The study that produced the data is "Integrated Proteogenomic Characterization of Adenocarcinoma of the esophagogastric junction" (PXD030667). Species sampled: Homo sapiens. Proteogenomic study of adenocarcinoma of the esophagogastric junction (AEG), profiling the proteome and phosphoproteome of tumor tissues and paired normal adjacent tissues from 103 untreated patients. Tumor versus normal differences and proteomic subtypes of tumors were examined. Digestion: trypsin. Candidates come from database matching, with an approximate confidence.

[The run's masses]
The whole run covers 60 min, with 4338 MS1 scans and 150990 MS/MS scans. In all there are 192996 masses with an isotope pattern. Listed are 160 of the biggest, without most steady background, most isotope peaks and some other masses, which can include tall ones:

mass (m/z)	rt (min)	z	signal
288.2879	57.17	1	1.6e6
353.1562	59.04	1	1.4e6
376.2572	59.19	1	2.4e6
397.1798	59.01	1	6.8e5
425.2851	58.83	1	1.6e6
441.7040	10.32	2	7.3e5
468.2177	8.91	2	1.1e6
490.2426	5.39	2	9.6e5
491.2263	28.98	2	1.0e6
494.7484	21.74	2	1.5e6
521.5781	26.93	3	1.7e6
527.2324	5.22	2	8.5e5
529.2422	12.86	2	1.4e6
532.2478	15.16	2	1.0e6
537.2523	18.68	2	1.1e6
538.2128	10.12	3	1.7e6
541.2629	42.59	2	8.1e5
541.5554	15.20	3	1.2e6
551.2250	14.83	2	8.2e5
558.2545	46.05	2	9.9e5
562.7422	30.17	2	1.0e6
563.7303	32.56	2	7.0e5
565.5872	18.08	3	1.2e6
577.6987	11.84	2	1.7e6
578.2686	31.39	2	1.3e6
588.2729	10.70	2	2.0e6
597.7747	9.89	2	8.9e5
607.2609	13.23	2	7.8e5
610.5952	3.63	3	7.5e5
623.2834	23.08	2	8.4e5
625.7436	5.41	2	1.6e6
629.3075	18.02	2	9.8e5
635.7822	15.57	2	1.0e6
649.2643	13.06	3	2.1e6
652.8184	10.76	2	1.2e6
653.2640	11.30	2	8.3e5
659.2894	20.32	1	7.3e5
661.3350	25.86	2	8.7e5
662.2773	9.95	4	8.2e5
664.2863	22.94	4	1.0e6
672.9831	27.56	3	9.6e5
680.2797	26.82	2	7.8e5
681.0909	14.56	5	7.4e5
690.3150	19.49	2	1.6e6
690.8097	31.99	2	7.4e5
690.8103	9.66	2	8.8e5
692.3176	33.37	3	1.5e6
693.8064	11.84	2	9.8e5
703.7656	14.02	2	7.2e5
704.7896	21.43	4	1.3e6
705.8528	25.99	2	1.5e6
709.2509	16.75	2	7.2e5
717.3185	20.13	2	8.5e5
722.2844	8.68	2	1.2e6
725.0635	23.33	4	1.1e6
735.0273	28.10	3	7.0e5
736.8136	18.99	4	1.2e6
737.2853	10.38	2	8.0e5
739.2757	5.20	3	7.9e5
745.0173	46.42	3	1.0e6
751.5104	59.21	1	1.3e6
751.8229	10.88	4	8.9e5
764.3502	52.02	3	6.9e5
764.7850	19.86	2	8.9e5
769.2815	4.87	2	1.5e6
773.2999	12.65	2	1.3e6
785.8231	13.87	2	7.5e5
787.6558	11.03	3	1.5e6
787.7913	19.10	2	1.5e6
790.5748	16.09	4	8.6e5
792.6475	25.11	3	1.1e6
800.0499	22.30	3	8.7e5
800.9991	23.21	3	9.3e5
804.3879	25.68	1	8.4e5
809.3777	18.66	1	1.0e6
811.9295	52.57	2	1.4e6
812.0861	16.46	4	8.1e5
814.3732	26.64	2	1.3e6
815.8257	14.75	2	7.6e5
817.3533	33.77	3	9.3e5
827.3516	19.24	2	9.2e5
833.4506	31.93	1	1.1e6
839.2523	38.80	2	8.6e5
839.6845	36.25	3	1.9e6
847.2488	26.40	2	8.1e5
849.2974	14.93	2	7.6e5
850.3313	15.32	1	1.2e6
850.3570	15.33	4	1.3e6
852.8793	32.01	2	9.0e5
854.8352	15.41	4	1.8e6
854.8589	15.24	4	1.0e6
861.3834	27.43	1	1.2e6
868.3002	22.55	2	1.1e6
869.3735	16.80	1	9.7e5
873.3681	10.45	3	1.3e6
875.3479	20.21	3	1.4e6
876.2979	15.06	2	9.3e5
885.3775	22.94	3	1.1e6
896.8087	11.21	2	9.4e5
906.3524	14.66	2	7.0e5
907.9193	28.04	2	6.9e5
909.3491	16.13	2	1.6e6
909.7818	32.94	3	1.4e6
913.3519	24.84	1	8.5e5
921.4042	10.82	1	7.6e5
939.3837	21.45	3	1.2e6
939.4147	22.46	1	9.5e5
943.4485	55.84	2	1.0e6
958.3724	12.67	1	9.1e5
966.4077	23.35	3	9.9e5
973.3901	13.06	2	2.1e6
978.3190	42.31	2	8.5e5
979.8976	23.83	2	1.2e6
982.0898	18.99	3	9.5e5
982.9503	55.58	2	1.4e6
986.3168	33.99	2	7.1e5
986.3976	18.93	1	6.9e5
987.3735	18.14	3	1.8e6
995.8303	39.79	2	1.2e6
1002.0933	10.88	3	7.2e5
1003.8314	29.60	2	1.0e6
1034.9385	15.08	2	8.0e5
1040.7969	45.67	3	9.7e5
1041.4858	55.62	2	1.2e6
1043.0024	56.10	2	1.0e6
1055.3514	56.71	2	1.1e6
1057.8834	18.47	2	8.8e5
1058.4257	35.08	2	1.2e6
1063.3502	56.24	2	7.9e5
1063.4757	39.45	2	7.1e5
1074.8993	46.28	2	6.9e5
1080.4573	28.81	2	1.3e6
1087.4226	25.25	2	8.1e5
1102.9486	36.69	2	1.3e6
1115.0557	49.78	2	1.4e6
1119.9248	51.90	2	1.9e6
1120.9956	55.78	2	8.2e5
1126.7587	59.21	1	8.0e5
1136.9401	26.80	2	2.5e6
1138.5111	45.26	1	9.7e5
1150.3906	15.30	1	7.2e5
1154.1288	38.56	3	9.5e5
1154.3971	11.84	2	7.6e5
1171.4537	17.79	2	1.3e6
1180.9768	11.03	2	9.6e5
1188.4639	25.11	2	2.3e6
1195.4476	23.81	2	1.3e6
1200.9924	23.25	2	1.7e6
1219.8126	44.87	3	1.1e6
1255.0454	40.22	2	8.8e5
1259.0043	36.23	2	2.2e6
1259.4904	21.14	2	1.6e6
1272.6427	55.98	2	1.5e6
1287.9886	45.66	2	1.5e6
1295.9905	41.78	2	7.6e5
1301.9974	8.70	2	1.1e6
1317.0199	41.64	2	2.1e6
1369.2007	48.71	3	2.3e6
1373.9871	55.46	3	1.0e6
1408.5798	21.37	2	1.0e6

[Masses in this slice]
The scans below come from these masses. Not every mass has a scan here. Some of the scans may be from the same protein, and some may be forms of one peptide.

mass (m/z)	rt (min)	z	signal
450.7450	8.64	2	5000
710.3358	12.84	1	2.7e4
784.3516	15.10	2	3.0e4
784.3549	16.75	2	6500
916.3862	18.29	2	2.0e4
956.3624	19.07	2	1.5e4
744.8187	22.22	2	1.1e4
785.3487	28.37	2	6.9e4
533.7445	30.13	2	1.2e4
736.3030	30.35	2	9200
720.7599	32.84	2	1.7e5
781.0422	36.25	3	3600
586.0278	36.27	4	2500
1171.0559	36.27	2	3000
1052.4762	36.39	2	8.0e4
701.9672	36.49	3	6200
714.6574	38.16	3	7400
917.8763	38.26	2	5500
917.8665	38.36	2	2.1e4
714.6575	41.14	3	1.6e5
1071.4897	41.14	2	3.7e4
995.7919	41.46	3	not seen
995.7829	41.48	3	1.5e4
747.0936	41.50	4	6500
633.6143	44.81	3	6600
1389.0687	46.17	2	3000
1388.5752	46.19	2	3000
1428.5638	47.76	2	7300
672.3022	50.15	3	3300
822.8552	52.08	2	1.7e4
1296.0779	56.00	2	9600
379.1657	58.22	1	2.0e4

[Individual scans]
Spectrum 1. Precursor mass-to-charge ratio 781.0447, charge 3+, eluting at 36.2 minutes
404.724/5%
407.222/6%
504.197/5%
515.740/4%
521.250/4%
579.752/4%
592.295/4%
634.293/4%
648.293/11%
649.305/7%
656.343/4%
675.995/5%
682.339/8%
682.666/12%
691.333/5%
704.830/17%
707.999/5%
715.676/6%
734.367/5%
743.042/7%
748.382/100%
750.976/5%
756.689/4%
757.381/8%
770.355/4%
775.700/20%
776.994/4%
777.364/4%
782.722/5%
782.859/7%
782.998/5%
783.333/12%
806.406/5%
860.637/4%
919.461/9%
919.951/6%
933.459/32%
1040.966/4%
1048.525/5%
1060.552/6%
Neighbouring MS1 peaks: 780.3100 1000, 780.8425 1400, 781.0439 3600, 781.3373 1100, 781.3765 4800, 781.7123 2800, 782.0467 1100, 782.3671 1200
Annotation: 649.305: y5; 748.382: y6 +V; 933.459: y8 +GQ; 592.295: y10++ +HL; 806.406: y14++; 919.461: y16++ +PE; 504.197: b4; 579.752: b10++; 648.293: b11++ +H; 704.830: b12++ +L; 1060.552: b10-H3PO4
Ranked matches: {"AKS[Phospho]HPEVSIEHLGQVVQC[Carbamidomethyl]SR": "90%"}
Protein: Mucin-5AC (MUC5AC, P98088)

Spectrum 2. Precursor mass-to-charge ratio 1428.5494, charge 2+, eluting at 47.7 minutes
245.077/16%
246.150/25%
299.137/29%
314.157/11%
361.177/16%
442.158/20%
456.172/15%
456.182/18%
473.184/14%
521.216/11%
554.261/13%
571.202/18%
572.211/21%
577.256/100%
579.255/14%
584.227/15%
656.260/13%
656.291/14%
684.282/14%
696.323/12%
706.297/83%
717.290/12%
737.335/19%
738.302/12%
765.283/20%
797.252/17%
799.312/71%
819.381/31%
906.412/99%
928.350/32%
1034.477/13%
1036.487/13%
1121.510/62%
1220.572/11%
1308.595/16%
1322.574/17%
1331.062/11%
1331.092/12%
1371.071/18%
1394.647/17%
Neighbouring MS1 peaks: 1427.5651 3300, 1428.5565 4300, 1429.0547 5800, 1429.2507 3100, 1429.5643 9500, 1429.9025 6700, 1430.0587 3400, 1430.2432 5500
Annotation: 361.177: y3 +DAR; 577.256: y5 +SE; 706.297: y6 +E; 819.381: y7 +L; 906.412: y8 +S; 1034.477: y9 +Q; 1121.510: y10 +S; 1220.572: y11 +V; 1394.647: y13 +SS; 456.172: b3 +YYE; 571.202: b4 +D; 684.282: b5 +L; 799.312: b6 +D; 928.350: b7 +E; 299.137: a2; 656.291: a5; 245.077: internal-ED; 473.184: internal-EDLD
Ranked matches: {"YYEDLDEVS[Phospho]S[Phospho]TSSVSQSLESEDAR": "30%", "YYEDLDEVS[Phospho]ST[Phospho]SSVSQSLESEDAR": "20%", "YYEDLDEVSS[Phospho]T[Phospho]SSVSQSLESEDAR": "15%", "YYEDLDEVS[Phospho]STSS[Phospho]VSQSLESEDAR": "5%", "another sequence or form": "30%"}
Protein: Nuclear pore complex protein Nup214 (NUP214, P35658), if the peptide is right

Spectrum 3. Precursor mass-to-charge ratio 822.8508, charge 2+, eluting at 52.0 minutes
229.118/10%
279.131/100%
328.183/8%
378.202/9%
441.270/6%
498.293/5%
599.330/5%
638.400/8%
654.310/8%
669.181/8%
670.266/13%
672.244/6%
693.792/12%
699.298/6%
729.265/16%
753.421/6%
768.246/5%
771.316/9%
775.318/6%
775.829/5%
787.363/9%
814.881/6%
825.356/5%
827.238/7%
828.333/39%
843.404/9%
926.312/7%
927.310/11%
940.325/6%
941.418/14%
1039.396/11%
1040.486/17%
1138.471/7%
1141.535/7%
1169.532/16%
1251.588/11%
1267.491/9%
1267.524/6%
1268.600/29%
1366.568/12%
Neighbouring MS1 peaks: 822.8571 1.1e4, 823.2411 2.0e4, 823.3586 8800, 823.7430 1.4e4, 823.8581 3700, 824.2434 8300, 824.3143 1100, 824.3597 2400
Annotation: 279.131: y2 +PY; 378.202: y3 +V; 229.118: b2 +VE; 328.183: b3 +V; 441.270: b4 +I; 498.293: b5 +G; 599.330: b6 +T; 843.404: b8 +DE; 1138.471: b10 +S[Phospho]Q; 1267.524: b11 +E; 1366.568: b12 +V; 1040.486: b10-H3PO4; 1169.532: b11-H3PO4; 1268.600: b12-H3PO4
Ranked matches: {"VEVIGTDES[Phospho]QEVPY": "98%"}
Protein: Mucin-5AC (MUC5AC, P98088)

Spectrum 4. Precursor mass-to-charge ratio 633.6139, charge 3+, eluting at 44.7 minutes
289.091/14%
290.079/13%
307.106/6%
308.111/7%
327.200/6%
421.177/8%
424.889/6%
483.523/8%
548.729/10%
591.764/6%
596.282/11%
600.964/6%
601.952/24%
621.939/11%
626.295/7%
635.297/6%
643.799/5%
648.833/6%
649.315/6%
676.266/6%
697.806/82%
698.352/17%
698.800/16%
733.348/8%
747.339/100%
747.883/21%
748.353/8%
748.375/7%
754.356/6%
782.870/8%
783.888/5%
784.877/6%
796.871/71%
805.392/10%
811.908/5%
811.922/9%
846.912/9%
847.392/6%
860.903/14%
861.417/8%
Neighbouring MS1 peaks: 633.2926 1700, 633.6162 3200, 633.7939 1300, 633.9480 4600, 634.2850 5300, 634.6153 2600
Annotation: 307.106: y2 +QC[Carbamidomethyl]; 548.729: b9++; 697.806: b12++ +LGQ; 747.339: b13++ +V; 796.871: b14++ +V; 860.903: b15++ +Q; 290.079: y2-NH3; 698.352: b13-H3PO4++; 747.883: b14-H3PO4++; 811.922: b15-H3PO4++; 600.964: precursor-H3PO4+++; 327.200: internal-QVV
Ranked matches: {"S[Phospho]HPEVSIEHLGQVVQC[Carbamidomethyl]": "60%", "SHPEVS[Phospho]IEHLGQVVQC[Carbamidomethyl]": "30%"}
Protein: Mucin-5AC (MUC5AC, P98088)

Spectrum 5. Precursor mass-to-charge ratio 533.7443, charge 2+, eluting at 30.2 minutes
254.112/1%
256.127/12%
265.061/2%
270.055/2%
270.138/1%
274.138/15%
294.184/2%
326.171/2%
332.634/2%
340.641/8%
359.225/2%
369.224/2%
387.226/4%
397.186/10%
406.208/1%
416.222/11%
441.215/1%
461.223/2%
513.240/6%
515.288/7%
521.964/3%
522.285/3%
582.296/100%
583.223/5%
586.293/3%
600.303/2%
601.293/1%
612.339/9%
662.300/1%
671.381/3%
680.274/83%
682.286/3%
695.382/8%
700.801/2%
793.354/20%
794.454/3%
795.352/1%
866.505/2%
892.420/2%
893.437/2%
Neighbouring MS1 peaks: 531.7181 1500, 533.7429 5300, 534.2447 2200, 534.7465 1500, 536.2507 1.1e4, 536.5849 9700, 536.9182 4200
Annotation: 416.222: y4; 583.223: y5 +S[Phospho]; 680.274: y6 +P; 340.641: y6++; 793.354: y7 +L; 397.186: y7++; 892.420: y8 +V; 274.138: b3 +SSV; 387.226: b4 +L; 582.296: y6-H3PO4; 695.382: y7-H3PO4; 794.454: y8-H3PO4; 256.127: b3-H2O; 359.225: a4
Ranked matches: {"SSVLPS[Phospho]PSGR": "98%"}
Protein: Nuclear pore complex protein Nup214 (NUP214, P35658)

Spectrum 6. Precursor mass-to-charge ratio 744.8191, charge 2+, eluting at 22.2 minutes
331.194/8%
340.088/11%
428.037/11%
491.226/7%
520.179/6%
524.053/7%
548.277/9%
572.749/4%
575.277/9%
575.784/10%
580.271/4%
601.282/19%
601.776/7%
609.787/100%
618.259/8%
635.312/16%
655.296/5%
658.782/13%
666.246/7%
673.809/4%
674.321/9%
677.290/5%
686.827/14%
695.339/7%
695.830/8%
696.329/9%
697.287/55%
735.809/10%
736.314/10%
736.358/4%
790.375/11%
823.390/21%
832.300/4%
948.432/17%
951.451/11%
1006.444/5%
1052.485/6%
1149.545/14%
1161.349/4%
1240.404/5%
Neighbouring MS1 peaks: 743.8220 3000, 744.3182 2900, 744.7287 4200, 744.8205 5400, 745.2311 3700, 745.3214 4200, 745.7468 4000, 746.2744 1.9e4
Annotation: 548.277: y4; 635.312: y5 +S; 736.358: y6 +T; 823.390: y7 +S; 951.451: y8 +Q; 1052.485: y9 +T; 1149.545: y10 +P; 575.277: y10++; 658.782: y11++ +S[Phospho]; 340.088: b3 +ATS[Phospho]; 666.246: b6 +PTQ; 609.787: y11-H3PO4++; 520.179: b5-H2O; 655.296: b7-H3PO4; 695.830: precursor-H3PO4++; 735.809: precursor-H2O++; 696.329: precursor-H3PO4++ isotope; 736.314: precursor-H2O++ isotope
Ranked matches: {"ATS[Phospho]PTQSTSSWQK": "99%"}
Protein: Mucin-5AC (MUC5AC, P98088)

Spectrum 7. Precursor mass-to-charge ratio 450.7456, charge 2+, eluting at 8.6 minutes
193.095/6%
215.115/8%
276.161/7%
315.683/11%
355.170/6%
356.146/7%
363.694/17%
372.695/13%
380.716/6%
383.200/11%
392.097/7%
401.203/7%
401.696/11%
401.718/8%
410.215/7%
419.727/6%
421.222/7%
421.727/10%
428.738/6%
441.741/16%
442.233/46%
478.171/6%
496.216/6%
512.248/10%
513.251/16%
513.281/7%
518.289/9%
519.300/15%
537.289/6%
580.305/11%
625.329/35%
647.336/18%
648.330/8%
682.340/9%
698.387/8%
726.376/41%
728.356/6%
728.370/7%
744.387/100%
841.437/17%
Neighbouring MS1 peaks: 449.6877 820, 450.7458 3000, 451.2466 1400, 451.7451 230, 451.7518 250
Annotation: 518.289: y4; 647.336: y5 +E; 744.387: y6 +P; 372.695: y6++; 383.200: b3 +RPE; 512.248: b4 +E; 625.329: b5 +I; 726.376: b6 +T; 363.694: b6++; 441.741: precursor-H2O++; 442.233: precursor-NH3++; 356.146: internal-PEE
Ranked matches: {"RPEEITR": "90%"}
Protein: Mucin-5AC (MUC5AC, P98088)

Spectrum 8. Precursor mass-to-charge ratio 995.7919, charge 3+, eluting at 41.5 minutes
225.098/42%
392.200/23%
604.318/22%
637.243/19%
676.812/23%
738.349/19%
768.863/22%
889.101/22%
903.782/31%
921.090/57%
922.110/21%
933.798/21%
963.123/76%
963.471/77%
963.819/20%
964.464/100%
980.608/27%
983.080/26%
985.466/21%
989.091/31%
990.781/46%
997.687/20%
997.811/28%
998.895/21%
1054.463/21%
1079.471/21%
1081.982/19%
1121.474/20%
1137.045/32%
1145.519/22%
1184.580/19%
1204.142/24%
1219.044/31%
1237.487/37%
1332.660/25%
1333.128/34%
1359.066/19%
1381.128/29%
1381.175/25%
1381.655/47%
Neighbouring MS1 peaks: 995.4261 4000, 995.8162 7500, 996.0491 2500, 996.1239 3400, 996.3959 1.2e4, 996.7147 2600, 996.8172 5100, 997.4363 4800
Annotation: 604.318: y5; 985.466: y16++; 1381.128: y23++; 225.098: b2 +SH; 963.123: precursor-H3PO4+++
Ranked matches: {"SHPEVSIEHLGQVVQC[Carbamidomethyl]S[Phospho]REEGLVC[Carbamidomethyl]R": "35%", "SHPEVS[Phospho]IEHLGQVVQC[Carbamidomethyl]SREEGLVC[Carbamidomethyl]R": "20%", "another sequence or form": "45%"}
Protein: Mucin-5AC (MUC5AC, P98088), if the peptide is right

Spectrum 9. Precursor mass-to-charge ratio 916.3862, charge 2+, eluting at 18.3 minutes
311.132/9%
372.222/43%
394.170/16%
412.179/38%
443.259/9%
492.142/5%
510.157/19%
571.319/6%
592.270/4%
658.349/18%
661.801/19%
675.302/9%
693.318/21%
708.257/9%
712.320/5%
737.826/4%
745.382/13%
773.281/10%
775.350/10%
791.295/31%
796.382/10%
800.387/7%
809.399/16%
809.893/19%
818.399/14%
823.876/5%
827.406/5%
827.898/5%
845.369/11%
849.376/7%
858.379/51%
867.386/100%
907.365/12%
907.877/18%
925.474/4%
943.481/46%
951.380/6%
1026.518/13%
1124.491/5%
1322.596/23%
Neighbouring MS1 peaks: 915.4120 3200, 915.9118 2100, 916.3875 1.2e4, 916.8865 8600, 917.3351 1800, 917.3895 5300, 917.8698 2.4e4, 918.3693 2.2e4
Annotation: 372.222: y3 +PQK; 443.259: y4 +A; 571.319: y5 +Q; 658.349: y6 +S; 745.382: y7 +S; 943.481: y9 +PT; 1124.491: y10 +T[Phospho]; 1322.596: y12 +PT; 661.801: y12++; 712.320: y13++ +T; 510.157: b5; 708.257: b7 +PT; 925.474: y9-H2O; 1026.518: y10-H3PO4; 775.350: y15-H3PO4++; 823.876: y16-H3PO4++; 311.132: b4-H3PO4; 412.179: b5-H3PO4; 492.142: b5-H2O; 791.295: b8-H3PO4; 867.386: precursor-H3PO4++; 907.365: precursor-H2O++
Ranked matches: {"SPGS[Phospho]TPTT[Phospho]PTSSQAPQK": "80%", "S[Phospho]PGSTPTT[Phospho]PTSSQAPQK": "10%", "SPGST[Phospho]PTT[Phospho]PTSSQAPQK": "5%"}
Protein: Nuclear pore complex protein Nup214 (NUP214, P35658)

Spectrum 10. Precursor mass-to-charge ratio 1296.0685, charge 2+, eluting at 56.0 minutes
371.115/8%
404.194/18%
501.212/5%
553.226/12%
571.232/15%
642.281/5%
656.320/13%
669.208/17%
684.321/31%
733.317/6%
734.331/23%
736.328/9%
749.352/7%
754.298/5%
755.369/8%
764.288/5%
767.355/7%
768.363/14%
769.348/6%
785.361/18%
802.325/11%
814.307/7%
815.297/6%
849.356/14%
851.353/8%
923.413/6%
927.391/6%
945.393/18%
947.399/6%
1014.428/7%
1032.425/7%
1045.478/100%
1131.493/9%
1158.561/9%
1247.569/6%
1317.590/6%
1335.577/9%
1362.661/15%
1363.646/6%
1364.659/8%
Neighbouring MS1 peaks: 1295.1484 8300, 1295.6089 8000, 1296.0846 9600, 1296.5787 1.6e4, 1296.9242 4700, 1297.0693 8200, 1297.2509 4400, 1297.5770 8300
Annotation: 404.194: y3 +C[Carbamidomethyl]PK; 734.331: y6 +GC[Carbamidomethyl]I; 849.356: y7 +D; 1045.478: y9 +PV; 1158.561: y10 +I; 1362.661: y12 +GF; 669.208: b6; 571.232: b6-H3PO4; 684.321: b7-H3PO4; 764.288: b7-H2O; 785.361: b8-H3PO4; 945.393: b9-H3PO4; 1032.425: b10-H3PO4; 1131.493: b11-H3PO4; 1335.577: b13-H3PO4
Ranked matches: {"SLS[Phospho]EGDITC[Carbamidomethyl]SVGFIPVDGC[Carbamidomethyl]IC[Carbamidomethyl]PK": "50%", "S[Phospho]LSEGDITC[Carbamidomethyl]SVGFIPVDGC[Carbamidomethyl]IC[Carbamidomethyl]PK": "50%"}
Protein: Mucin-5AC (MUC5AC, P98088)

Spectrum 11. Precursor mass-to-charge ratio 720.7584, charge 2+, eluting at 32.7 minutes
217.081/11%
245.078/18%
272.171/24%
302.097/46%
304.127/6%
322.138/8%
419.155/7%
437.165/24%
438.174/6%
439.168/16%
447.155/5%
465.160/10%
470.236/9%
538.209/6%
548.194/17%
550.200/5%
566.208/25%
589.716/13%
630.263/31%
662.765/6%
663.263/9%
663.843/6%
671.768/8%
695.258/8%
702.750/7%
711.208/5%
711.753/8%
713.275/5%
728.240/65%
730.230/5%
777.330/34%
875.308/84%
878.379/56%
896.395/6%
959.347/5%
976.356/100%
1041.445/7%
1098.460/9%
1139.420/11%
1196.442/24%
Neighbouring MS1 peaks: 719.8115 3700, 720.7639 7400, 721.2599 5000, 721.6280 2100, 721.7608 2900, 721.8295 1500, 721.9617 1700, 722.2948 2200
Annotation: 272.171: y2 +PR; 439.168: y3 +S[Phospho]; 728.240: y5 +C[Carbamidomethyl]E; 875.308: y6 +F; 976.356: y7 +T; 1139.420: y8 +Y; 1196.442: y9 +G; 245.078: b2 +DE; 302.097: b3 +G; 465.160: b4 +Y; 566.208: b5 +T; 713.275: b6 +F; 470.236: y4-H3PO4; 550.200: y4-H2O; 630.263: y5-H3PO4; 711.208: y5-NH3; 777.330: y6-H3PO4; 878.379: y7-H3PO4; 1041.445: y8-H3PO4; 1098.460: y9-H3PO4; 589.716: y9-H2O++; 548.194: b5-H2O; 695.258: b6-H2O; 217.081: a2; 437.165: a4; 538.209: a5; 671.768: precursor-H3PO4++; 711.753: precursor-H2O++; 304.127: internal-GYT-H2O; 322.138: internal-GYT
Ranked matches: {"DEGYTFC[Carbamidomethyl]ES[Phospho]PR": "99%"}
Protein: Mucin-5AC (MUC5AC, P98088)

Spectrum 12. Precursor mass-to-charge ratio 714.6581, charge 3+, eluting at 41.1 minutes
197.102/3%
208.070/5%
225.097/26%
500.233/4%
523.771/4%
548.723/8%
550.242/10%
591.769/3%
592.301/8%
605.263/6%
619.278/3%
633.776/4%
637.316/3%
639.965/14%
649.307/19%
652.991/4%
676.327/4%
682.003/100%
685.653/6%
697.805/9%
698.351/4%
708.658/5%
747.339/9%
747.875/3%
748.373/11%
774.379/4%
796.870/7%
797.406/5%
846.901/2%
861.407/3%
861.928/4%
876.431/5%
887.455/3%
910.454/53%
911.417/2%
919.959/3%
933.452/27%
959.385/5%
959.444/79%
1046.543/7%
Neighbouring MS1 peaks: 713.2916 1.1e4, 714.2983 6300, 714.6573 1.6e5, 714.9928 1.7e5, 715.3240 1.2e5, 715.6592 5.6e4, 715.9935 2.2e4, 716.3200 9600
Compared with scan 1, this peptide measures about 199.16 Da lighter. The peaks in common include scan 1's y5, y6, y8 and y10++. Shifted by that mass, divided by the ion's charge: that scan's b11++ to 548.723 (b9++ here), b12++ to 605.263 (b10++ here).
Annotation: 550.242: y4; 649.307: y5 +V; 748.373: y6 +V; 876.431: y7 +Q; 933.452: y8 +G; 1046.543: y9 +L; 523.771: y9++; 592.301: y10++ +H; 959.444: y16++; 639.965: y16+++; 685.653: y17+++ +H; 225.097: b2 +SH; 959.385: b8; 548.723: b9++ +H; 605.263: b10++ +L; 633.776: b11++ +G; 697.805: b12++ +Q; 747.339: b13++ +V; 796.870: b14++ +V; 797.406: y14-H3PO4++; 861.928: y15-H3PO4++; 910.454: y16-H3PO4++; 619.278: b6-H3PO4; 861.407: b8-H3PO4; 698.351: b13-H3PO4++; 197.102: a2; 682.003: precursor-H3PO4+++; 708.658: precursor-H2O+++
Ranked matches: {"SHPEVS[Phospho]IEHLGQVVQC[Carbamidomethyl]SR": "99%"}
Protein: Mucin-5AC (MUC5AC, P98088)

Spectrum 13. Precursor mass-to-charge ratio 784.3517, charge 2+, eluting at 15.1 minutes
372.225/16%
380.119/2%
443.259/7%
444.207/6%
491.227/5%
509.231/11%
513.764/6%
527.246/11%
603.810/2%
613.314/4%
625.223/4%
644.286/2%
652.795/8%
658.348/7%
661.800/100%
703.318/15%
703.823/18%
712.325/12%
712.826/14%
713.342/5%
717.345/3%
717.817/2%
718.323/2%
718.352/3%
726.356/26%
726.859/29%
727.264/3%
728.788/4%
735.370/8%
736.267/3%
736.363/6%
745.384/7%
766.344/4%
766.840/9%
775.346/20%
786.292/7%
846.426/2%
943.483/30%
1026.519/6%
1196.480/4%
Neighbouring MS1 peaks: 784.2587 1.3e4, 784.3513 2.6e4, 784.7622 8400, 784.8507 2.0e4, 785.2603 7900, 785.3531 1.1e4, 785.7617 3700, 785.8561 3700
Annotation: 372.225: y3 +PQK; 443.259: y4 +A; 658.348: y6 +SQ; 745.384: y7 +S; 846.426: y8 +T; 943.483: y9 +P; 661.800: y12++ +PTT[Phospho]; 712.325: y13++ +T; 444.207: b5; 625.223: b6 +T[Phospho]; 1196.480: b12; 1026.519: y10-H3PO4; 513.764: y10-H3PO4++; 652.795: y12-H2O++; 703.318: y13-H2O++; 703.823: y13-NH3++; 527.246: b6-H3PO4; 735.370: precursor-H3PO4++; 775.346: precursor-H2O++; 380.119: internal-PTT[Phospho]; 712.826: y13++ isotope
Ranked matches: {"GSTPTT[Phospho]PTSSQAPQK": "99%"}
Protein: Nuclear pore complex protein Nup214 (NUP214, P35658)

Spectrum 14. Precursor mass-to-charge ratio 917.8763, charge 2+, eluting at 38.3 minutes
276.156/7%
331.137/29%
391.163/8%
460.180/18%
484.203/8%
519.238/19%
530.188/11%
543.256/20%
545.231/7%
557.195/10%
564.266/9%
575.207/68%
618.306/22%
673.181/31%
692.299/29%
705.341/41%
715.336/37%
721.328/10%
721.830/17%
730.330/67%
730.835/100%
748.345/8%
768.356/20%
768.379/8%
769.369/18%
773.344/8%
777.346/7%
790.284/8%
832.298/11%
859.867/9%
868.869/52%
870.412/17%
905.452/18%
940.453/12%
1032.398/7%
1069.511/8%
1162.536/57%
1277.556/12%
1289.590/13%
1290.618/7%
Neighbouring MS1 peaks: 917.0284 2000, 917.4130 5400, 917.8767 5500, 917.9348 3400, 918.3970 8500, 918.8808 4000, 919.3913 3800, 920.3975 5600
Annotation: 276.156: y2 +EK; 519.238: y4 +EN; 618.306: y5 +V; 705.341: y6 +S; 905.452: y8 +SL; 1162.536: y10 +PC[Carbamidomethyl]; 1277.556: y11 +D; 777.346: y13++ +FE; 673.181: b5; 331.137: b3-H3PO4; 460.180: b4-H3PO4; 575.207: b5-H3PO4; 832.298: b7-H3PO4; 1032.398: b9-H3PO4; 868.869: precursor-H3PO4++
Ranked matches: {"NS[Phospho]FEDPC[Carbamidomethyl]SLSVENEK": "90%"}
Protein: Mucin-5AC (MUC5AC, P98088)

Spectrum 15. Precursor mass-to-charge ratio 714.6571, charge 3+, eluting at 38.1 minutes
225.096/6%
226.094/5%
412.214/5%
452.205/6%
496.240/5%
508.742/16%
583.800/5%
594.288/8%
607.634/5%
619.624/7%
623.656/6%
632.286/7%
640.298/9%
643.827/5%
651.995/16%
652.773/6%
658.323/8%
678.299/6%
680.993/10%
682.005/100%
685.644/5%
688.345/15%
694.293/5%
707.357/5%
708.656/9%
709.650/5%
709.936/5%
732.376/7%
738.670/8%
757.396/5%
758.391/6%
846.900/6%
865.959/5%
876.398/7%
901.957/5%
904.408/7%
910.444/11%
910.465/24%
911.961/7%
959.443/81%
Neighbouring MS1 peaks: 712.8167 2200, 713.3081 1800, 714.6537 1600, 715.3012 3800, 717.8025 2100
Annotation: 632.286: y10++; 959.443: y16++; 225.096: b2 +SH; 508.742: b9++; 707.357: b13++; 682.005: precursor-H3PO4+++; 708.656: precursor-H2O+++
Ranked matches: {"SHPEVSIEHLGQVVQC[Carbamidomethyl]S[Phospho]R": "60%", "another sequence or form": "40%"}
Protein: Mucin-5AC (MUC5AC, P98088), if the peptide is right

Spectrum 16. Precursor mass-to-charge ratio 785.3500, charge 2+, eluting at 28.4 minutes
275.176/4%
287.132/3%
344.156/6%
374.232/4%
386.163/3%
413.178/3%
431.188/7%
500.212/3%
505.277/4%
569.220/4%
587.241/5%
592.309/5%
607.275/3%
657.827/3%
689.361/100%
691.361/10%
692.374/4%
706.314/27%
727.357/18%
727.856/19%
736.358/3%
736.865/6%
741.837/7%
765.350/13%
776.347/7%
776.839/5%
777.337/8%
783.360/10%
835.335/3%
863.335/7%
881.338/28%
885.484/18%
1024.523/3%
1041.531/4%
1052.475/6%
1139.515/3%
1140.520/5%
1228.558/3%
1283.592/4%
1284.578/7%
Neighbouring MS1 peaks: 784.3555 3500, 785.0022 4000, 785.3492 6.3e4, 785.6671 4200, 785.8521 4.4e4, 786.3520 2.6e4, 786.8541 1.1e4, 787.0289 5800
Annotation: 275.176: y2 +QK; 505.277: y4 +MV; 592.309: y5 +S; 689.361: y6 +P; 885.484: y8 +PV; 1052.475: y9 +S[Phospho]; 1139.515: y10 +S; 1283.592: y12 +GS; 706.314: y13++ +Q; 741.837: y14++ +A; 287.132: b3 +SAQ; 344.156: b4 +G; 431.188: b5 +S; 881.338: b9; 1041.531: y10-H3PO4; 413.178: b5-H2O; 500.212: b6-H2O; 587.241: b7-H3PO4; 783.360: b9-H3PO4; 863.335: b9-H2O; 736.358: precursor-H3PO4++; 776.347: precursor-H2O++; 776.839: precursor-NH3++; 777.337: precursor-NH3++ isotope
Ranked matches: {"SAQGSSS[Phospho]PVPSMVQK": "98%"}
Protein: Nuclear pore complex protein Nup214 (NUP214, P35658)

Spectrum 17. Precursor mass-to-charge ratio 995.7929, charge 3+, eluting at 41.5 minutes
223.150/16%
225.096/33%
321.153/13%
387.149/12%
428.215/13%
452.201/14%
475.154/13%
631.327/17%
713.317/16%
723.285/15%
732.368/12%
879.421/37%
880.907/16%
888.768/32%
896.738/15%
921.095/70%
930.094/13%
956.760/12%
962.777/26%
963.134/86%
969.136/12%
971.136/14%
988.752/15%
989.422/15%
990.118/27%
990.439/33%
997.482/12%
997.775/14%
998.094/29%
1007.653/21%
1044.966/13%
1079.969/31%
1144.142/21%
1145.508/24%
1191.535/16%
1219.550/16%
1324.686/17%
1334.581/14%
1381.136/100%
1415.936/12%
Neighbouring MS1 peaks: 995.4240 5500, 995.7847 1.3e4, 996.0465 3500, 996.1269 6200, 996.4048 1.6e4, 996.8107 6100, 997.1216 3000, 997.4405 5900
Against scan 12, the neutral mass is about 843.40 Da heavier. Recurring here: scan 12's b2. Moved by the same mass, divided by the ion's charge: that scan's y16++ to 1381.136 (y23++ here), y16+++ to 921.095 (y23+++ here).
Annotation: 1381.136: y23++; 921.095: y23+++; 225.096: b2 +SH; 879.421: b8; 1191.535: b20++; 1044.966: y17-H2O++; 732.368: b7-H2O; 963.134: precursor-H3PO4+++; 990.118: precursor-NH3+++
Ranked matches: {"SHPEVSIEHLGQVVQC[Carbamidomethyl]S[Phospho]REEGLVC[Carbamidomethyl]R": "50%", "SHPEVS[Phospho]IEHLGQVVQC[Carbamidomethyl]SREEGLVC[Carbamidomethyl]R": "5%", "another sequence or form": "45%"}
Protein: Mucin-5AC (MUC5AC, P98088), if the peptide is right

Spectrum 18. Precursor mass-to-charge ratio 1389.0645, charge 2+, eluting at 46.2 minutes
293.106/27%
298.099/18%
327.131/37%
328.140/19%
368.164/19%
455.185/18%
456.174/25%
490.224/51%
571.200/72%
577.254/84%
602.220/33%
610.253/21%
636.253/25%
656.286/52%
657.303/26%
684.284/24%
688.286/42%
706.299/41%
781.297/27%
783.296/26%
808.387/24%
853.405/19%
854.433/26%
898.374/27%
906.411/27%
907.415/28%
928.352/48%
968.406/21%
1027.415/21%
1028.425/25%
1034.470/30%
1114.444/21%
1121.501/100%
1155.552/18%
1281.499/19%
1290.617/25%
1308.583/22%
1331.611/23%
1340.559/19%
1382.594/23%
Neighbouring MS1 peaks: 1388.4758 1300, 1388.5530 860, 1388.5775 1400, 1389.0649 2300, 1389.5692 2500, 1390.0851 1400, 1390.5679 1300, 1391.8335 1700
Annotation: 490.224: y4; 577.254: y5 +S; 706.299: y6 +E; 906.411: y8 +SL; 1034.470: y9 +Q; 1121.501: y10 +S; 327.131: b2 +YY; 456.174: b3 +E; 571.200: b4 +D; 684.284: b5 +L; 928.352: b7 +DE; 1027.415: b8 +V; 1114.444: b9 +S; 688.286: y6-H2O; 781.297: b6-H2O; 656.286: a5; 907.415: y8 isotope; 1028.425: b8 isotope
Ranked matches: {"YYEDLDEVSSTSS[Phospho]VSQSLESEDAR via the M+1 peak": "35%", "YYEDLDEVSSTS[Phospho]SVSQSLESEDAR via the M+1 peak": "30%", "YYEDLDEVSS[Phospho]TSSVSQSLESEDAR via the M+1 peak": "15%", "YYEDLDEVS[Phospho]STSSVSQSLESEDAR via the M+1 peak": "10%"}
Protein: Nuclear pore complex protein Nup214 (NUP214, P35658)

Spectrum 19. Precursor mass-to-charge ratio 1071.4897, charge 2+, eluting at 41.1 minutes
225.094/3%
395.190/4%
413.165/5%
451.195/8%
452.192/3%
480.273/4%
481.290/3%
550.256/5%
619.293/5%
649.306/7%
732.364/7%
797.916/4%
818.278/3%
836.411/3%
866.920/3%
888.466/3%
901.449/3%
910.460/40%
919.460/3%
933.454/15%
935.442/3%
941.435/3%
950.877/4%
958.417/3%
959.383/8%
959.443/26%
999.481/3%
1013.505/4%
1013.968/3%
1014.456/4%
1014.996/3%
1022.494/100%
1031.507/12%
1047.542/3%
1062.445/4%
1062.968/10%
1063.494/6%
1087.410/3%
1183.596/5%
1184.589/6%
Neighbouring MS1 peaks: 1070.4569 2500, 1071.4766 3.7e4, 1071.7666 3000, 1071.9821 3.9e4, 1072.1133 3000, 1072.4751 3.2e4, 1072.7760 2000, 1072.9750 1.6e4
The same neutral mass as scan 12, in a different charge state and at about the same time. Recurring here: scan 12's b2, b8, y5, y8 and y16++.
Annotation: 649.306: y5; 933.454: y8 +GQV; 1183.596: y10 +HL; 959.443: y16++; 225.094: b2 +SH; 451.195: b4 +PE; 550.256: b5 +V; 959.383: b8 +S[Phospho]IE; 910.460: y16-H3PO4++; 732.364: b7-H3PO4; 935.442: b17-H3PO4++; 1022.494: precursor-H3PO4++; 1062.968: precursor-NH3++; 1184.589: y10 isotope
Ranked matches: {"SHPEVS[Phospho]IEHLGQVVQC[Carbamidomethyl]SR": "99%"}
Protein: Mucin-5AC (MUC5AC, P98088)

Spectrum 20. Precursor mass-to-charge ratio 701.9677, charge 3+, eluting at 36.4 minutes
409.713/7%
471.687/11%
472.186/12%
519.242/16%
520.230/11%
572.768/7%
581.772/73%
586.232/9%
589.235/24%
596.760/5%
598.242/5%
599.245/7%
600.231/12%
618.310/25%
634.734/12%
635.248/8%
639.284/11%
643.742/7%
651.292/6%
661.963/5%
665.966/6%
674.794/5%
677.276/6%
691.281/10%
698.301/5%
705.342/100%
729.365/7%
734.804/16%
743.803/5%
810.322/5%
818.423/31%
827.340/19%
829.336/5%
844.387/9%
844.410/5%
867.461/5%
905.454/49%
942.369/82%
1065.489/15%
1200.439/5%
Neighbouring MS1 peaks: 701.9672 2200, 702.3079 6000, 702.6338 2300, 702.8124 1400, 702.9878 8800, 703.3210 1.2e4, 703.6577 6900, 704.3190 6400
Relative to scan 14, the neutral mass is about 269.14 Da heavier. Shared peaks include scan 14's y4, y5, y6 and y8.
Annotation: 519.242: y4; 618.310: y5 +V; 705.342: y6 +S; 818.423: y7 +L; 409.713: y7++; 905.454: y8 +S; 1065.489: y9 +C[Carbamidomethyl]; 581.772: y10++ +P; 639.284: y11++ +D; 698.301: b5; 827.340: b6 +E; 942.369: b7 +D; 471.687: b7++; 600.231: b9++ +PC[Carbamidomethyl]; 643.742: b10++ +S; 743.803: b12++ +LS; 572.768: y10-H2O++; 729.365: b6-H3PO4; 810.322: b6-NH3; 844.387: b7-H3PO4; 634.734: b10-H2O++; 651.292: b11-H3PO4++; 691.281: b11-H2O++; 734.804: b12-H2O++; 472.186: b7++ isotope
Ranked matches: {"IRNS[Phospho]FEDPC[Carbamidomethyl]SLSVENEK": "99%"}
Protein: Mucin-5AC (MUC5AC, P98088)

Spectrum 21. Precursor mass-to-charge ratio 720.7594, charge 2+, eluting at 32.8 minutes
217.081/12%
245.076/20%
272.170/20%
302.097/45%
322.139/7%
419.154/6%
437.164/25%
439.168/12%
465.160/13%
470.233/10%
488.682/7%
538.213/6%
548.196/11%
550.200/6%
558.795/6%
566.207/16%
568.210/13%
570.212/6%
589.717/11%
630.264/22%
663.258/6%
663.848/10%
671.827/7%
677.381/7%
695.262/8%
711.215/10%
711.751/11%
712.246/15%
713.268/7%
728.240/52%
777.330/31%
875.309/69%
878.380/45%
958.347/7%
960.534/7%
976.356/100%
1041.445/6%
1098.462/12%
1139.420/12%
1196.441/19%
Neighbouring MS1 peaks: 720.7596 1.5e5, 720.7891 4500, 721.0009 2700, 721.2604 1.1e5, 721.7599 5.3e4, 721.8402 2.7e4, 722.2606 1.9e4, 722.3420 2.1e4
The same precursor as scan 11 and at about the same time. The peaks in common include scan 11's b5, y2, y3, y5, y6, y7, y8 and y9.
Annotation: 272.170: y2 +PR; 439.168: y3 +S[Phospho]; 568.210: y4 +E; 728.240: y5 +C[Carbamidomethyl]; 875.309: y6 +F; 976.356: y7 +T; 488.682: y7++; 1139.420: y8 +Y; 570.212: y8++; 1196.441: y9 +G; 245.076: b2 +DE; 302.097: b3 +G; 465.160: b4 +Y; 566.207: b5 +T; 470.233: y4-H3PO4; 550.200: y4-H2O; 630.264: y5-H3PO4; 711.215: y5-NH3; 777.330: y6-H3PO4; 878.380: y7-H3PO4; 958.347: y7-H2O; 1041.445: y8-H3PO4; 1098.462: y9-H3PO4; 589.717: y9-H2O++; 548.196: b5-H2O; 695.262: b6-H2O; 217.081: a2; 437.164: a4; 538.213: a5; 711.751: precursor-H2O++; 712.246: precursor-NH3++; 322.139: internal-GYT
Ranked matches: {"DEGYTFC[Carbamidomethyl]ES[Phospho]PR": "99%"}
Protein: Mucin-5AC (MUC5AC, P98088)

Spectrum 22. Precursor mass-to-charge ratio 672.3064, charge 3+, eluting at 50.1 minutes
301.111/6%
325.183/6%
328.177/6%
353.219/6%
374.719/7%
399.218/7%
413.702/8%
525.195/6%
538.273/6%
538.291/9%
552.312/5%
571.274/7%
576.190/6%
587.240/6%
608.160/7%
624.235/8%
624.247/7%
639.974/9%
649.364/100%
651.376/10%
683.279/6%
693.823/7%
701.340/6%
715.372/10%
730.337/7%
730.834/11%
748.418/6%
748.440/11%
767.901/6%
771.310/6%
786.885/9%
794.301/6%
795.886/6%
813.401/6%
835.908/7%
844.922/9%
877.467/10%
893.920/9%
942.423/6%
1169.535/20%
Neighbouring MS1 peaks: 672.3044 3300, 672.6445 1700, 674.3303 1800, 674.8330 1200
Annotation: 552.312: y4; 649.364: y5 +P; 325.183: y5++; 748.440: y6 +V; 374.719: y6++; 877.467: y7 +E; 893.920: y15++; 844.922: y15-H3PO4++; 1169.535: b11-H3PO4
Ranked matches: {"VEVIGTDES[Phospho]QEVPYTIR": "70%", "VEVIGT[Phospho]DESQEVPYTIR": "15%"}
Protein: Mucin-5AC (MUC5AC, P98088)

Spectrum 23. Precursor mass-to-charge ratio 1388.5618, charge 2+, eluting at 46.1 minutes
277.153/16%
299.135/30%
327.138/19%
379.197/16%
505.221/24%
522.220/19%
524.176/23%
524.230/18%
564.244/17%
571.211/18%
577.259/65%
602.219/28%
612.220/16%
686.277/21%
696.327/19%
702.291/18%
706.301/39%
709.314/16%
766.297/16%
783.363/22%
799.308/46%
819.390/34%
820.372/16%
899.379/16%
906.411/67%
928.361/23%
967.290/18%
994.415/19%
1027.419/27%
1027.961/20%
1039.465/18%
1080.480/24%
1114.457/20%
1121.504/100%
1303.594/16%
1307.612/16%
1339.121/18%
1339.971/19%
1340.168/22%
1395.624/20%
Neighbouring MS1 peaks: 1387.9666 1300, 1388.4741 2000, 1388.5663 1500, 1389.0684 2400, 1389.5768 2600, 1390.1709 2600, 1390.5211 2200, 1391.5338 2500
Annotation: 577.259: y5; 706.301: y6 +E; 819.390: y7 +L; 906.411: y8 +S; 1121.504: y10 +SQ; 1307.612: y12 +SV; 327.138: b2 +YY; 571.211: b4 +ED; 799.308: b6 +LD; 928.361: b7 +E; 1027.419: b8 +V; 1114.457: b9 +S; 299.135: a2
Ranked matches: {"YYEDLDEVSSTS[Phospho]SVSQSLESEDAR": "40%", "YYEDLDEVSS[Phospho]TSSVSQSLESEDAR": "30%", "YYEDLDEVS[Phospho]STSSVSQSLESEDAR": "15%", "YYEDLDEVSST[Phospho]SSVSQSLESEDAR": "10%"}
Protein: Nuclear pore complex protein Nup214 (NUP214, P35658)

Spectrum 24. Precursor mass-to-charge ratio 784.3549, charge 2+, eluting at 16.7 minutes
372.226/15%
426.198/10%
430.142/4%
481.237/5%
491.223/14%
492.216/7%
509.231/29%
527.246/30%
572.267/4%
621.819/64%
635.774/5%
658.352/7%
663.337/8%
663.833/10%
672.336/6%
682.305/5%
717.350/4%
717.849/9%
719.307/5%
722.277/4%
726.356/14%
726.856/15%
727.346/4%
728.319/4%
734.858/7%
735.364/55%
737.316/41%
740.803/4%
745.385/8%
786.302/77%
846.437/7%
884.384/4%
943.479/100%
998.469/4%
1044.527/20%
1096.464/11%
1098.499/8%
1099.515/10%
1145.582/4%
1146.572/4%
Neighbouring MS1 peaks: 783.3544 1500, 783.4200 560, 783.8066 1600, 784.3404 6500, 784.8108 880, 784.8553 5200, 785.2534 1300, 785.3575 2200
The same precursor as scan 13, but 2 min later. A modification may sit on another residue here, which would move the fragments between the two sites. Shared peaks include that scan's y3, y6, y7, y8 and y9.
Annotation: 372.226: y3 +PQK; 658.352: y6 +SQA; 745.385: y7 +S; 846.437: y8 +T; 943.479: y9 +P; 1044.527: y10 +T; 1145.582: y11 +T; 621.819: y12++ +P; 722.277: b7; 663.337: y13-H3PO4++; 426.198: b5-H3PO4; 527.246: b6-H3PO4; 1098.499: b12-H3PO4; 735.364: precursor-H3PO4++; 572.267: internal-PTSSQA; 663.833: y13-H3PO4++ isotope
Ranked matches: {"GST[Phospho]PTTPTSSQAPQK": "90%", "GS[Phospho]TPTTPTSSQAPQK": "10%"}
Protein: Nuclear pore complex protein Nup214 (NUP214, P35658)

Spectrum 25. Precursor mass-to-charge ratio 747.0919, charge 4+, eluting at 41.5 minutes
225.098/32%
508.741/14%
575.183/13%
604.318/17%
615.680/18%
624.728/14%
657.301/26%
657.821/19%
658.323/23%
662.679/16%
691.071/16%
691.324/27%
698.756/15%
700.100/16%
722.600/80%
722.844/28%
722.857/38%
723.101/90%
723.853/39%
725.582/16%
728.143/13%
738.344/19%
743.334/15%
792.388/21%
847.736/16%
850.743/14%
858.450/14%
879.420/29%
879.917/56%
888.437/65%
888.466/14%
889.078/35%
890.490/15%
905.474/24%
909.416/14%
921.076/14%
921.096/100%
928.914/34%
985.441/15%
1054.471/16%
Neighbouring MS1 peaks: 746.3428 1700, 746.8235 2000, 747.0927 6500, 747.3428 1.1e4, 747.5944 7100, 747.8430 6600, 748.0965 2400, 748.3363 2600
Annotation: 604.318: y5; 928.914: y15++; 985.441: y16++ +L; 657.301: y16+++; 921.096: y23+++; 691.071: y23++++; 225.098: b2 +SH; 879.420: b8; 508.741: b9++ +H; 657.821: b12++ +LGQ; 879.917: y15-H3PO4++; 722.600: precursor-H3PO4++++; 658.323: b12++ isotope; 691.324: y23++++ isotope; 722.844: precursor-H3PO4++++ isotope; 722.857: precursor-H3PO4++++ isotope; 723.101: precursor-H3PO4++++ 2nd isotope
Ranked matches: {"SHPEVSIEHLGQVVQC[Carbamidomethyl]S[Phospho]REEGLVC[Carbamidomethyl]R": "90%"}
Protein: Mucin-5AC (MUC5AC, P98088)

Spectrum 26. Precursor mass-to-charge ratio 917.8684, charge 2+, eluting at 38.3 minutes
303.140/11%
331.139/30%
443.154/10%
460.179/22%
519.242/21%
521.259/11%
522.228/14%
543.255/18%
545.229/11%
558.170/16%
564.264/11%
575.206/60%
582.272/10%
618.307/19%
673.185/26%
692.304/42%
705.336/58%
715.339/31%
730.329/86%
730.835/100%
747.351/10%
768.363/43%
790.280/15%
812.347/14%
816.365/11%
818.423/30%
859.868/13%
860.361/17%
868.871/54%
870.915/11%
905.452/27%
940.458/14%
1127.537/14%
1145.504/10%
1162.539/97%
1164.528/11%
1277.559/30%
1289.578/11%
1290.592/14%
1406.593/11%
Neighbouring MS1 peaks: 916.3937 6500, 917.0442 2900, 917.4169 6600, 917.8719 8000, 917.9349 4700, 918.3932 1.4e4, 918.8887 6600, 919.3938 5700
Same precursor as scan 14 and at about the same time. Shared peaks include that scan's b5, y4, y5, y6, y8, y10 and y11.
Annotation: 519.242: y4; 618.307: y5 +V; 705.336: y6 +S; 818.423: y7 +L; 905.452: y8 +S; 1162.539: y10 +PC[Carbamidomethyl]; 1277.559: y11 +D; 1406.593: y12 +E; 558.170: b4; 673.185: b5 +D; 1145.504: y10-NH3; 331.139: b3-H3PO4; 460.179: b4-H3PO4; 575.206: b5-H3PO4; 868.871: precursor-H3PO4++
Ranked matches: {"NS[Phospho]FEDPC[Carbamidomethyl]SLSVENEK": "99%"}
Protein: Mucin-5AC (MUC5AC, P98088)

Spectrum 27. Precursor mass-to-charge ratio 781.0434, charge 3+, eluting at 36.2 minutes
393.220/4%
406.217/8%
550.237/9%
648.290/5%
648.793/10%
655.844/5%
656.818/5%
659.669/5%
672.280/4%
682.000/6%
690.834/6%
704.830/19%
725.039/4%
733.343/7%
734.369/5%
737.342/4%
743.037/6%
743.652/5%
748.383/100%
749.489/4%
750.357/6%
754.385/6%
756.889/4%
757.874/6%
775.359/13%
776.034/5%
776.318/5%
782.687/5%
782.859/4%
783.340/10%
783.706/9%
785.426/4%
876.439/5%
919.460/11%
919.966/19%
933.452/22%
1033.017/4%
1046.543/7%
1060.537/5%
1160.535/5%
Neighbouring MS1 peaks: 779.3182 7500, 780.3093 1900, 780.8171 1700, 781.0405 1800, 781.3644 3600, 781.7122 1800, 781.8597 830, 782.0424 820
The same precursor as scan 1 and at about the same time. Recurring here: scan 1's b11++, b12++, y6, y8 and y16++.
Annotation: 550.237: y4; 748.383: y6 +VV; 876.439: y7 +Q; 933.452: y8 +G; 1046.543: y9 +L; 656.818: y11++ +EH; 756.889: y13++ +SI; 919.460: y16++ +PEV; 648.290: b11++; 704.830: b12++ +L; 733.343: b13++ +G; 406.217: b4-H3PO4; 1060.537: b10-H3PO4; 655.844: b12-H3PO4++; 775.359: precursor-NH3+++; 919.966: y16++ isotope
Ranked matches: {"AKS[Phospho]HPEVSIEHLGQVVQC[Carbamidomethyl]SR": "90%"}
Protein: Mucin-5AC (MUC5AC, P98088)

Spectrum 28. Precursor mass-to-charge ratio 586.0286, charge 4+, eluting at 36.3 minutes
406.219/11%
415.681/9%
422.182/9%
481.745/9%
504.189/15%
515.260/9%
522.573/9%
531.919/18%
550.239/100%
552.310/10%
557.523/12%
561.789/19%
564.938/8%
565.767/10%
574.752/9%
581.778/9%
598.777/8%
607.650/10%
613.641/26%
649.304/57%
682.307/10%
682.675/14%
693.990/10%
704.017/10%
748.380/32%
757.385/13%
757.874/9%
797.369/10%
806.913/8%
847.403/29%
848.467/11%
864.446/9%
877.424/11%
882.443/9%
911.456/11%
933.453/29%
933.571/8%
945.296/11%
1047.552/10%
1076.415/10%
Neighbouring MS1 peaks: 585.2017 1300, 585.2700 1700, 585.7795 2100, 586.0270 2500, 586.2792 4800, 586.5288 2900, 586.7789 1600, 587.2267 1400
The same neutral mass as scan 27, in a different charge state and at about the same time. Shared peaks include that scan's y4, y6 and y8.
Annotation: 422.182: y3 +C[Carbamidomethyl]SR; 550.239: y4 +Q; 649.304: y5 +V; 748.380: y6 +V; 933.453: y8 +GQ; 504.189: b4; 797.369: b14++; 531.919: b14+++; 564.938: b15+++ +V; 693.990: b18+++ +VQC[Carbamidomethyl]; 515.260: y9-NH3++; 406.219: b4-H3PO4; 581.778: precursor-NH3++++
Ranked matches: {"AKS[Phospho]HPEVSIEHLGQVVQC[Carbamidomethyl]SR": "65%", "AKSHPEVS[Phospho]IEHLGQVVQC[Carbamidomethyl]SR": "25%"}
Protein: Mucin-5AC (MUC5AC, P98088)

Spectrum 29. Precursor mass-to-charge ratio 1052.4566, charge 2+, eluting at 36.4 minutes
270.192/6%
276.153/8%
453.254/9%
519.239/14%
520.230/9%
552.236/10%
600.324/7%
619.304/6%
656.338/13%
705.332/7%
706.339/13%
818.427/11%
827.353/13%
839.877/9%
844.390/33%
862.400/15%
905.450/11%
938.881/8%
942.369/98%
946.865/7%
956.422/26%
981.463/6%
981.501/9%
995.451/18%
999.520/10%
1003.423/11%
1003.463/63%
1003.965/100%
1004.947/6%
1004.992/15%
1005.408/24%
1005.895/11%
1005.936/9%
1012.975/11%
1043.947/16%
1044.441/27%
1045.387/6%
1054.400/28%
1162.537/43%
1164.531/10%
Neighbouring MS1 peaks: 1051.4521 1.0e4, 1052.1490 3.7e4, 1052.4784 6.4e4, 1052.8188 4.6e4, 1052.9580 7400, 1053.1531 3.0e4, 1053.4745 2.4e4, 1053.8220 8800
Same neutral mass as scan 20, in a different charge state and at about the same time. Recurring here: that scan's b6, b7, y4, y6, y7 and y8.
Annotation: 276.153: y2 +EK; 519.239: y4 +EN; 705.332: y6 +SV; 818.427: y7 +L; 905.450: y8 +S; 1162.537: y10 +PC[Carbamidomethyl]; 270.192: b2 +IR; 827.353: b6; 942.369: b7 +D; 453.254: b4-H3PO4; 600.324: b5-H3PO4; 844.390: b7-H3PO4; 1003.463: precursor-H3PO4++; 1043.947: precursor-NH3++; 1003.965: precursor-H3PO4++ isotope; 1044.441: precursor-NH3++ isotope
Ranked matches: {"IRNS[Phospho]FEDPC[Carbamidomethyl]SLSVENEK": "99%"}
Protein: Mucin-5AC (MUC5AC, P98088)

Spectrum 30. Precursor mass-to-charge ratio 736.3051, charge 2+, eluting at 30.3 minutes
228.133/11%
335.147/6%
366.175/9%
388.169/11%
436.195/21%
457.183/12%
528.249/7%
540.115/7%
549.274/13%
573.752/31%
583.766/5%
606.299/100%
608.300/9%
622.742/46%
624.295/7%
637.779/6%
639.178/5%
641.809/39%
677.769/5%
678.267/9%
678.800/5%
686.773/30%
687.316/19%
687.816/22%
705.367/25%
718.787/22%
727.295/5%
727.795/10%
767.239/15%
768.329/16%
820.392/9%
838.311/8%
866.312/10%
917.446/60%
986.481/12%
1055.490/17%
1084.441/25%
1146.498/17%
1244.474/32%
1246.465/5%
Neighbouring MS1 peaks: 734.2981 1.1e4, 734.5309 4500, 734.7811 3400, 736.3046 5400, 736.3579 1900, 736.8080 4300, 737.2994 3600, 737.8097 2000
Annotation: 335.147: y2 +C[Carbamidomethyl]R; 436.195: y3 +T; 549.274: y4 +L; 606.299: y5 +G; 705.367: y6 +V; 820.392: y7 +D; 917.446: y8 +P; 1084.441: y9 +S[Phospho]; 1244.474: y10 +C[Carbamidomethyl]; 622.742: y10++; 686.773: y11++ +Q; 228.133: b2 +VQ; 767.239: b6; 866.312: b7 +V; 1146.498: y10-H3PO4; 573.752: y10-H3PO4++; 637.779: y11-H3PO4++; 677.769: y11-H2O++; 457.183: b4-H3PO4; 768.329: b7-H3PO4; 838.311: a7; 687.316: precursor-H3PO4++; 727.295: precursor-H2O++; 727.795: precursor-NH3++; 540.115: internal-C[Carbamidomethyl]S[Phospho]PD; 687.816: precursor-H3PO4++ isotope
Ranked matches: {"VQC[Carbamidomethyl]S[Phospho]PDVGLTC[Carbamidomethyl]R": "99%"}
Protein: Mucin-5AC (MUC5AC, P98088)

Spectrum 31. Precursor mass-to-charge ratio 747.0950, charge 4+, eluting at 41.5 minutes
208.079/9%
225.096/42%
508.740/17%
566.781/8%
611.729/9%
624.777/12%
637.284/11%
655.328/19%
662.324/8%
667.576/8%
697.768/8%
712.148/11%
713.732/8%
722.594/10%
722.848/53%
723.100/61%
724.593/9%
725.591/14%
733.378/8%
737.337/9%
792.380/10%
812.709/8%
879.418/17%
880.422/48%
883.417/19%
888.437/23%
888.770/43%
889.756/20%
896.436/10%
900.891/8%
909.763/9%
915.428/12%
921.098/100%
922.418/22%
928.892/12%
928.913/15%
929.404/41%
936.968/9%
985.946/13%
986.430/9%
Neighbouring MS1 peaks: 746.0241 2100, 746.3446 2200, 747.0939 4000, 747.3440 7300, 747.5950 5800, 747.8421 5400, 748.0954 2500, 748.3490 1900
Same precursor as scan 25 and at about the same time. The peaks in common include that scan's b2, b8, b9++, y15++ and y23+++.
Annotation: 733.378: y6; 928.913: y15++; 812.709: y20+++; 921.098: y23+++ +PEV; 225.096: b2 +SH; 637.284: b6; 879.418: b8 +IE; 508.740: b9++ +H; 722.594: precursor-H3PO4++++; 655.328: internal-PEVSIE
Ranked matches: {"SHPEVSIEHLGQVVQC[Carbamidomethyl]S[Phospho]REEGLVC[Carbamidomethyl]R": "90%"}
Protein: Mucin-5AC (MUC5AC, P98088)

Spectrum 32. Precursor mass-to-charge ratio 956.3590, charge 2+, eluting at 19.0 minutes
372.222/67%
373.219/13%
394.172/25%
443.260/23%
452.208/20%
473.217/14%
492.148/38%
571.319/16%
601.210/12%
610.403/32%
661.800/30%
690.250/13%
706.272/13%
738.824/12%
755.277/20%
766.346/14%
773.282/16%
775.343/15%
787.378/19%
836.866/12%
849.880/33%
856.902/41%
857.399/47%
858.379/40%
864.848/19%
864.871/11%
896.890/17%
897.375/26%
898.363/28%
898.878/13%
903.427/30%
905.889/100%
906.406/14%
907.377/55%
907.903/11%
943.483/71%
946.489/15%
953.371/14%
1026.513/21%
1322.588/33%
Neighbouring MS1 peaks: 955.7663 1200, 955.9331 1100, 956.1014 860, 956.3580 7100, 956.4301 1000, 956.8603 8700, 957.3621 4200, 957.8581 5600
Annotation: no ion series assigned
Ranked matches: no reliable match

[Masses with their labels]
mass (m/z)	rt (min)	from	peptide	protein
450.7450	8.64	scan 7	RPEEITR	MUC5AC
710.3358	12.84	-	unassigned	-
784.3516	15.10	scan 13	GSTPTT[Phospho]PTSSQAPQK	NUP214
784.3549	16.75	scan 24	GST[Phospho]PTTPTSSQAPQK (site uncertain)	NUP214
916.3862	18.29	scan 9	SPGS[Phospho]TPTT[Phospho]PTSSQAPQK (site uncertain)	NUP214
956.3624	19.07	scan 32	unassigned	-
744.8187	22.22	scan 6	ATS[Phospho]PTQSTSSWQK	MUC5AC
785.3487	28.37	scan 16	SAQGSSS[Phospho]PVPSMVQK	NUP214
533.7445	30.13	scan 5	SSVLPS[Phospho]PSGR	NUP214
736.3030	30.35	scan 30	VQC[Carbamidomethyl]S[Phospho]PDVGLTC[Carbamidomethyl]R	MUC5AC
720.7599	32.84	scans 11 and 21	DEGYTFC[Carbamidomethyl]ES[Phospho]PR	MUC5AC
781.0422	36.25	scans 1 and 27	AKS[Phospho]HPEVSIEHLGQVVQC[Carbamidomethyl]SR	MUC5AC
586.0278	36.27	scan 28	AKS[Phospho]HPEVSIEHLGQVVQC[Carbamidomethyl]SR (site uncertain)	MUC5AC
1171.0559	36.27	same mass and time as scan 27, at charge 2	AKS[Phospho]HPEVSIEHLGQVVQC[Carbamidomethyl]SR	MUC5AC
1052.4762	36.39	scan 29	IRNS[Phospho]FEDPC[Carbamidomethyl]SLSVENEK	MUC5AC
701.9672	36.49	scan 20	IRNS[Phospho]FEDPC[Carbamidomethyl]SLSVENEK	MUC5AC
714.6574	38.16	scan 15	SHPEVSIEHLGQVVQC[Carbamidomethyl]S[Phospho]R (uncertain)	MUC5AC, if the peptide is right
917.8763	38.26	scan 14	NS[Phospho]FEDPC[Carbamidomethyl]SLSVENEK	MUC5AC
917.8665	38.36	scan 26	NS[Phospho]FEDPC[Carbamidomethyl]SLSVENEK	MUC5AC
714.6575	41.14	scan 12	SHPEVS[Phospho]IEHLGQVVQC[Carbamidomethyl]SR	MUC5AC
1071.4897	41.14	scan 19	SHPEVS[Phospho]IEHLGQVVQC[Carbamidomethyl]SR	MUC5AC
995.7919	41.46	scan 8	SHPEVSIEHLGQVVQC[Carbamidomethyl]S[Phospho]REEGLVC[Carbamidomethyl]R (only a guess)	MUC5AC, if the peptide is right
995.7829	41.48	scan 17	SHPEVSIEHLGQVVQC[Carbamidomethyl]S[Phospho]REEGLVC[Carbamidomethyl]R (uncertain)	MUC5AC, if the peptide is right
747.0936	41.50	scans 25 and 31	SHPEVSIEHLGQVVQC[Carbamidomethyl]S[Phospho]REEGLVC[Carbamidomethyl]R	MUC5AC
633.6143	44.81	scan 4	S[Phospho]HPEVSIEHLGQVVQC[Carbamidomethyl] (site uncertain)	MUC5AC
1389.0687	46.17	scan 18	YYEDLDEVSSTSS[Phospho]VSQSLESEDAR via the M+1 peak (site uncertain)	NUP214
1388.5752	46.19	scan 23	YYEDLDEVSSTS[Phospho]SVSQSLESEDAR (site uncertain)	NUP214
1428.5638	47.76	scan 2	YYEDLDEVS[Phospho]S[Phospho]TSSVSQSLESEDAR (only a guess)	NUP214, if the peptide is right
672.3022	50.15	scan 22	VEVIGTDES[Phospho]QEVPYTIR (site uncertain)	MUC5AC
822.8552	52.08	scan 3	VEVIGTDES[Phospho]QEVPY	MUC5AC
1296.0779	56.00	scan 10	SLS[Phospho]EGDITC[Carbamidomethyl]SVGFIPVDGC[Carbamidomethyl]IC[Carbamidomethyl]PK (site uncertain)	MUC5AC
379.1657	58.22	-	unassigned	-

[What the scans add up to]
- Scans 1, 3, 4, 6, 7, 10, 11, 12, 14, 19, 20, 21, 22, 25, 26, 27, 28, 29, 30 and 31: 13 peptides of Mucin-5AC (MUC5AC, P98088). These scans cover residues 609-625, 723-745, 980-996, 1446-1457, 1610-1620, 1783-1789, 1794-1820 and 2237-2249 of its 5654 residues. Scans 8, 15 and 17 may belong here too.
- Scans 5, 9, 13, 16, 18, 23 and 24: 5 peptides of Nuclear pore complex protein Nup214 (NUP214, P35658). These scans cover residues 430-446, 641-665 and 977-1000 of its 2090 residues. Scan 2 may belong here too.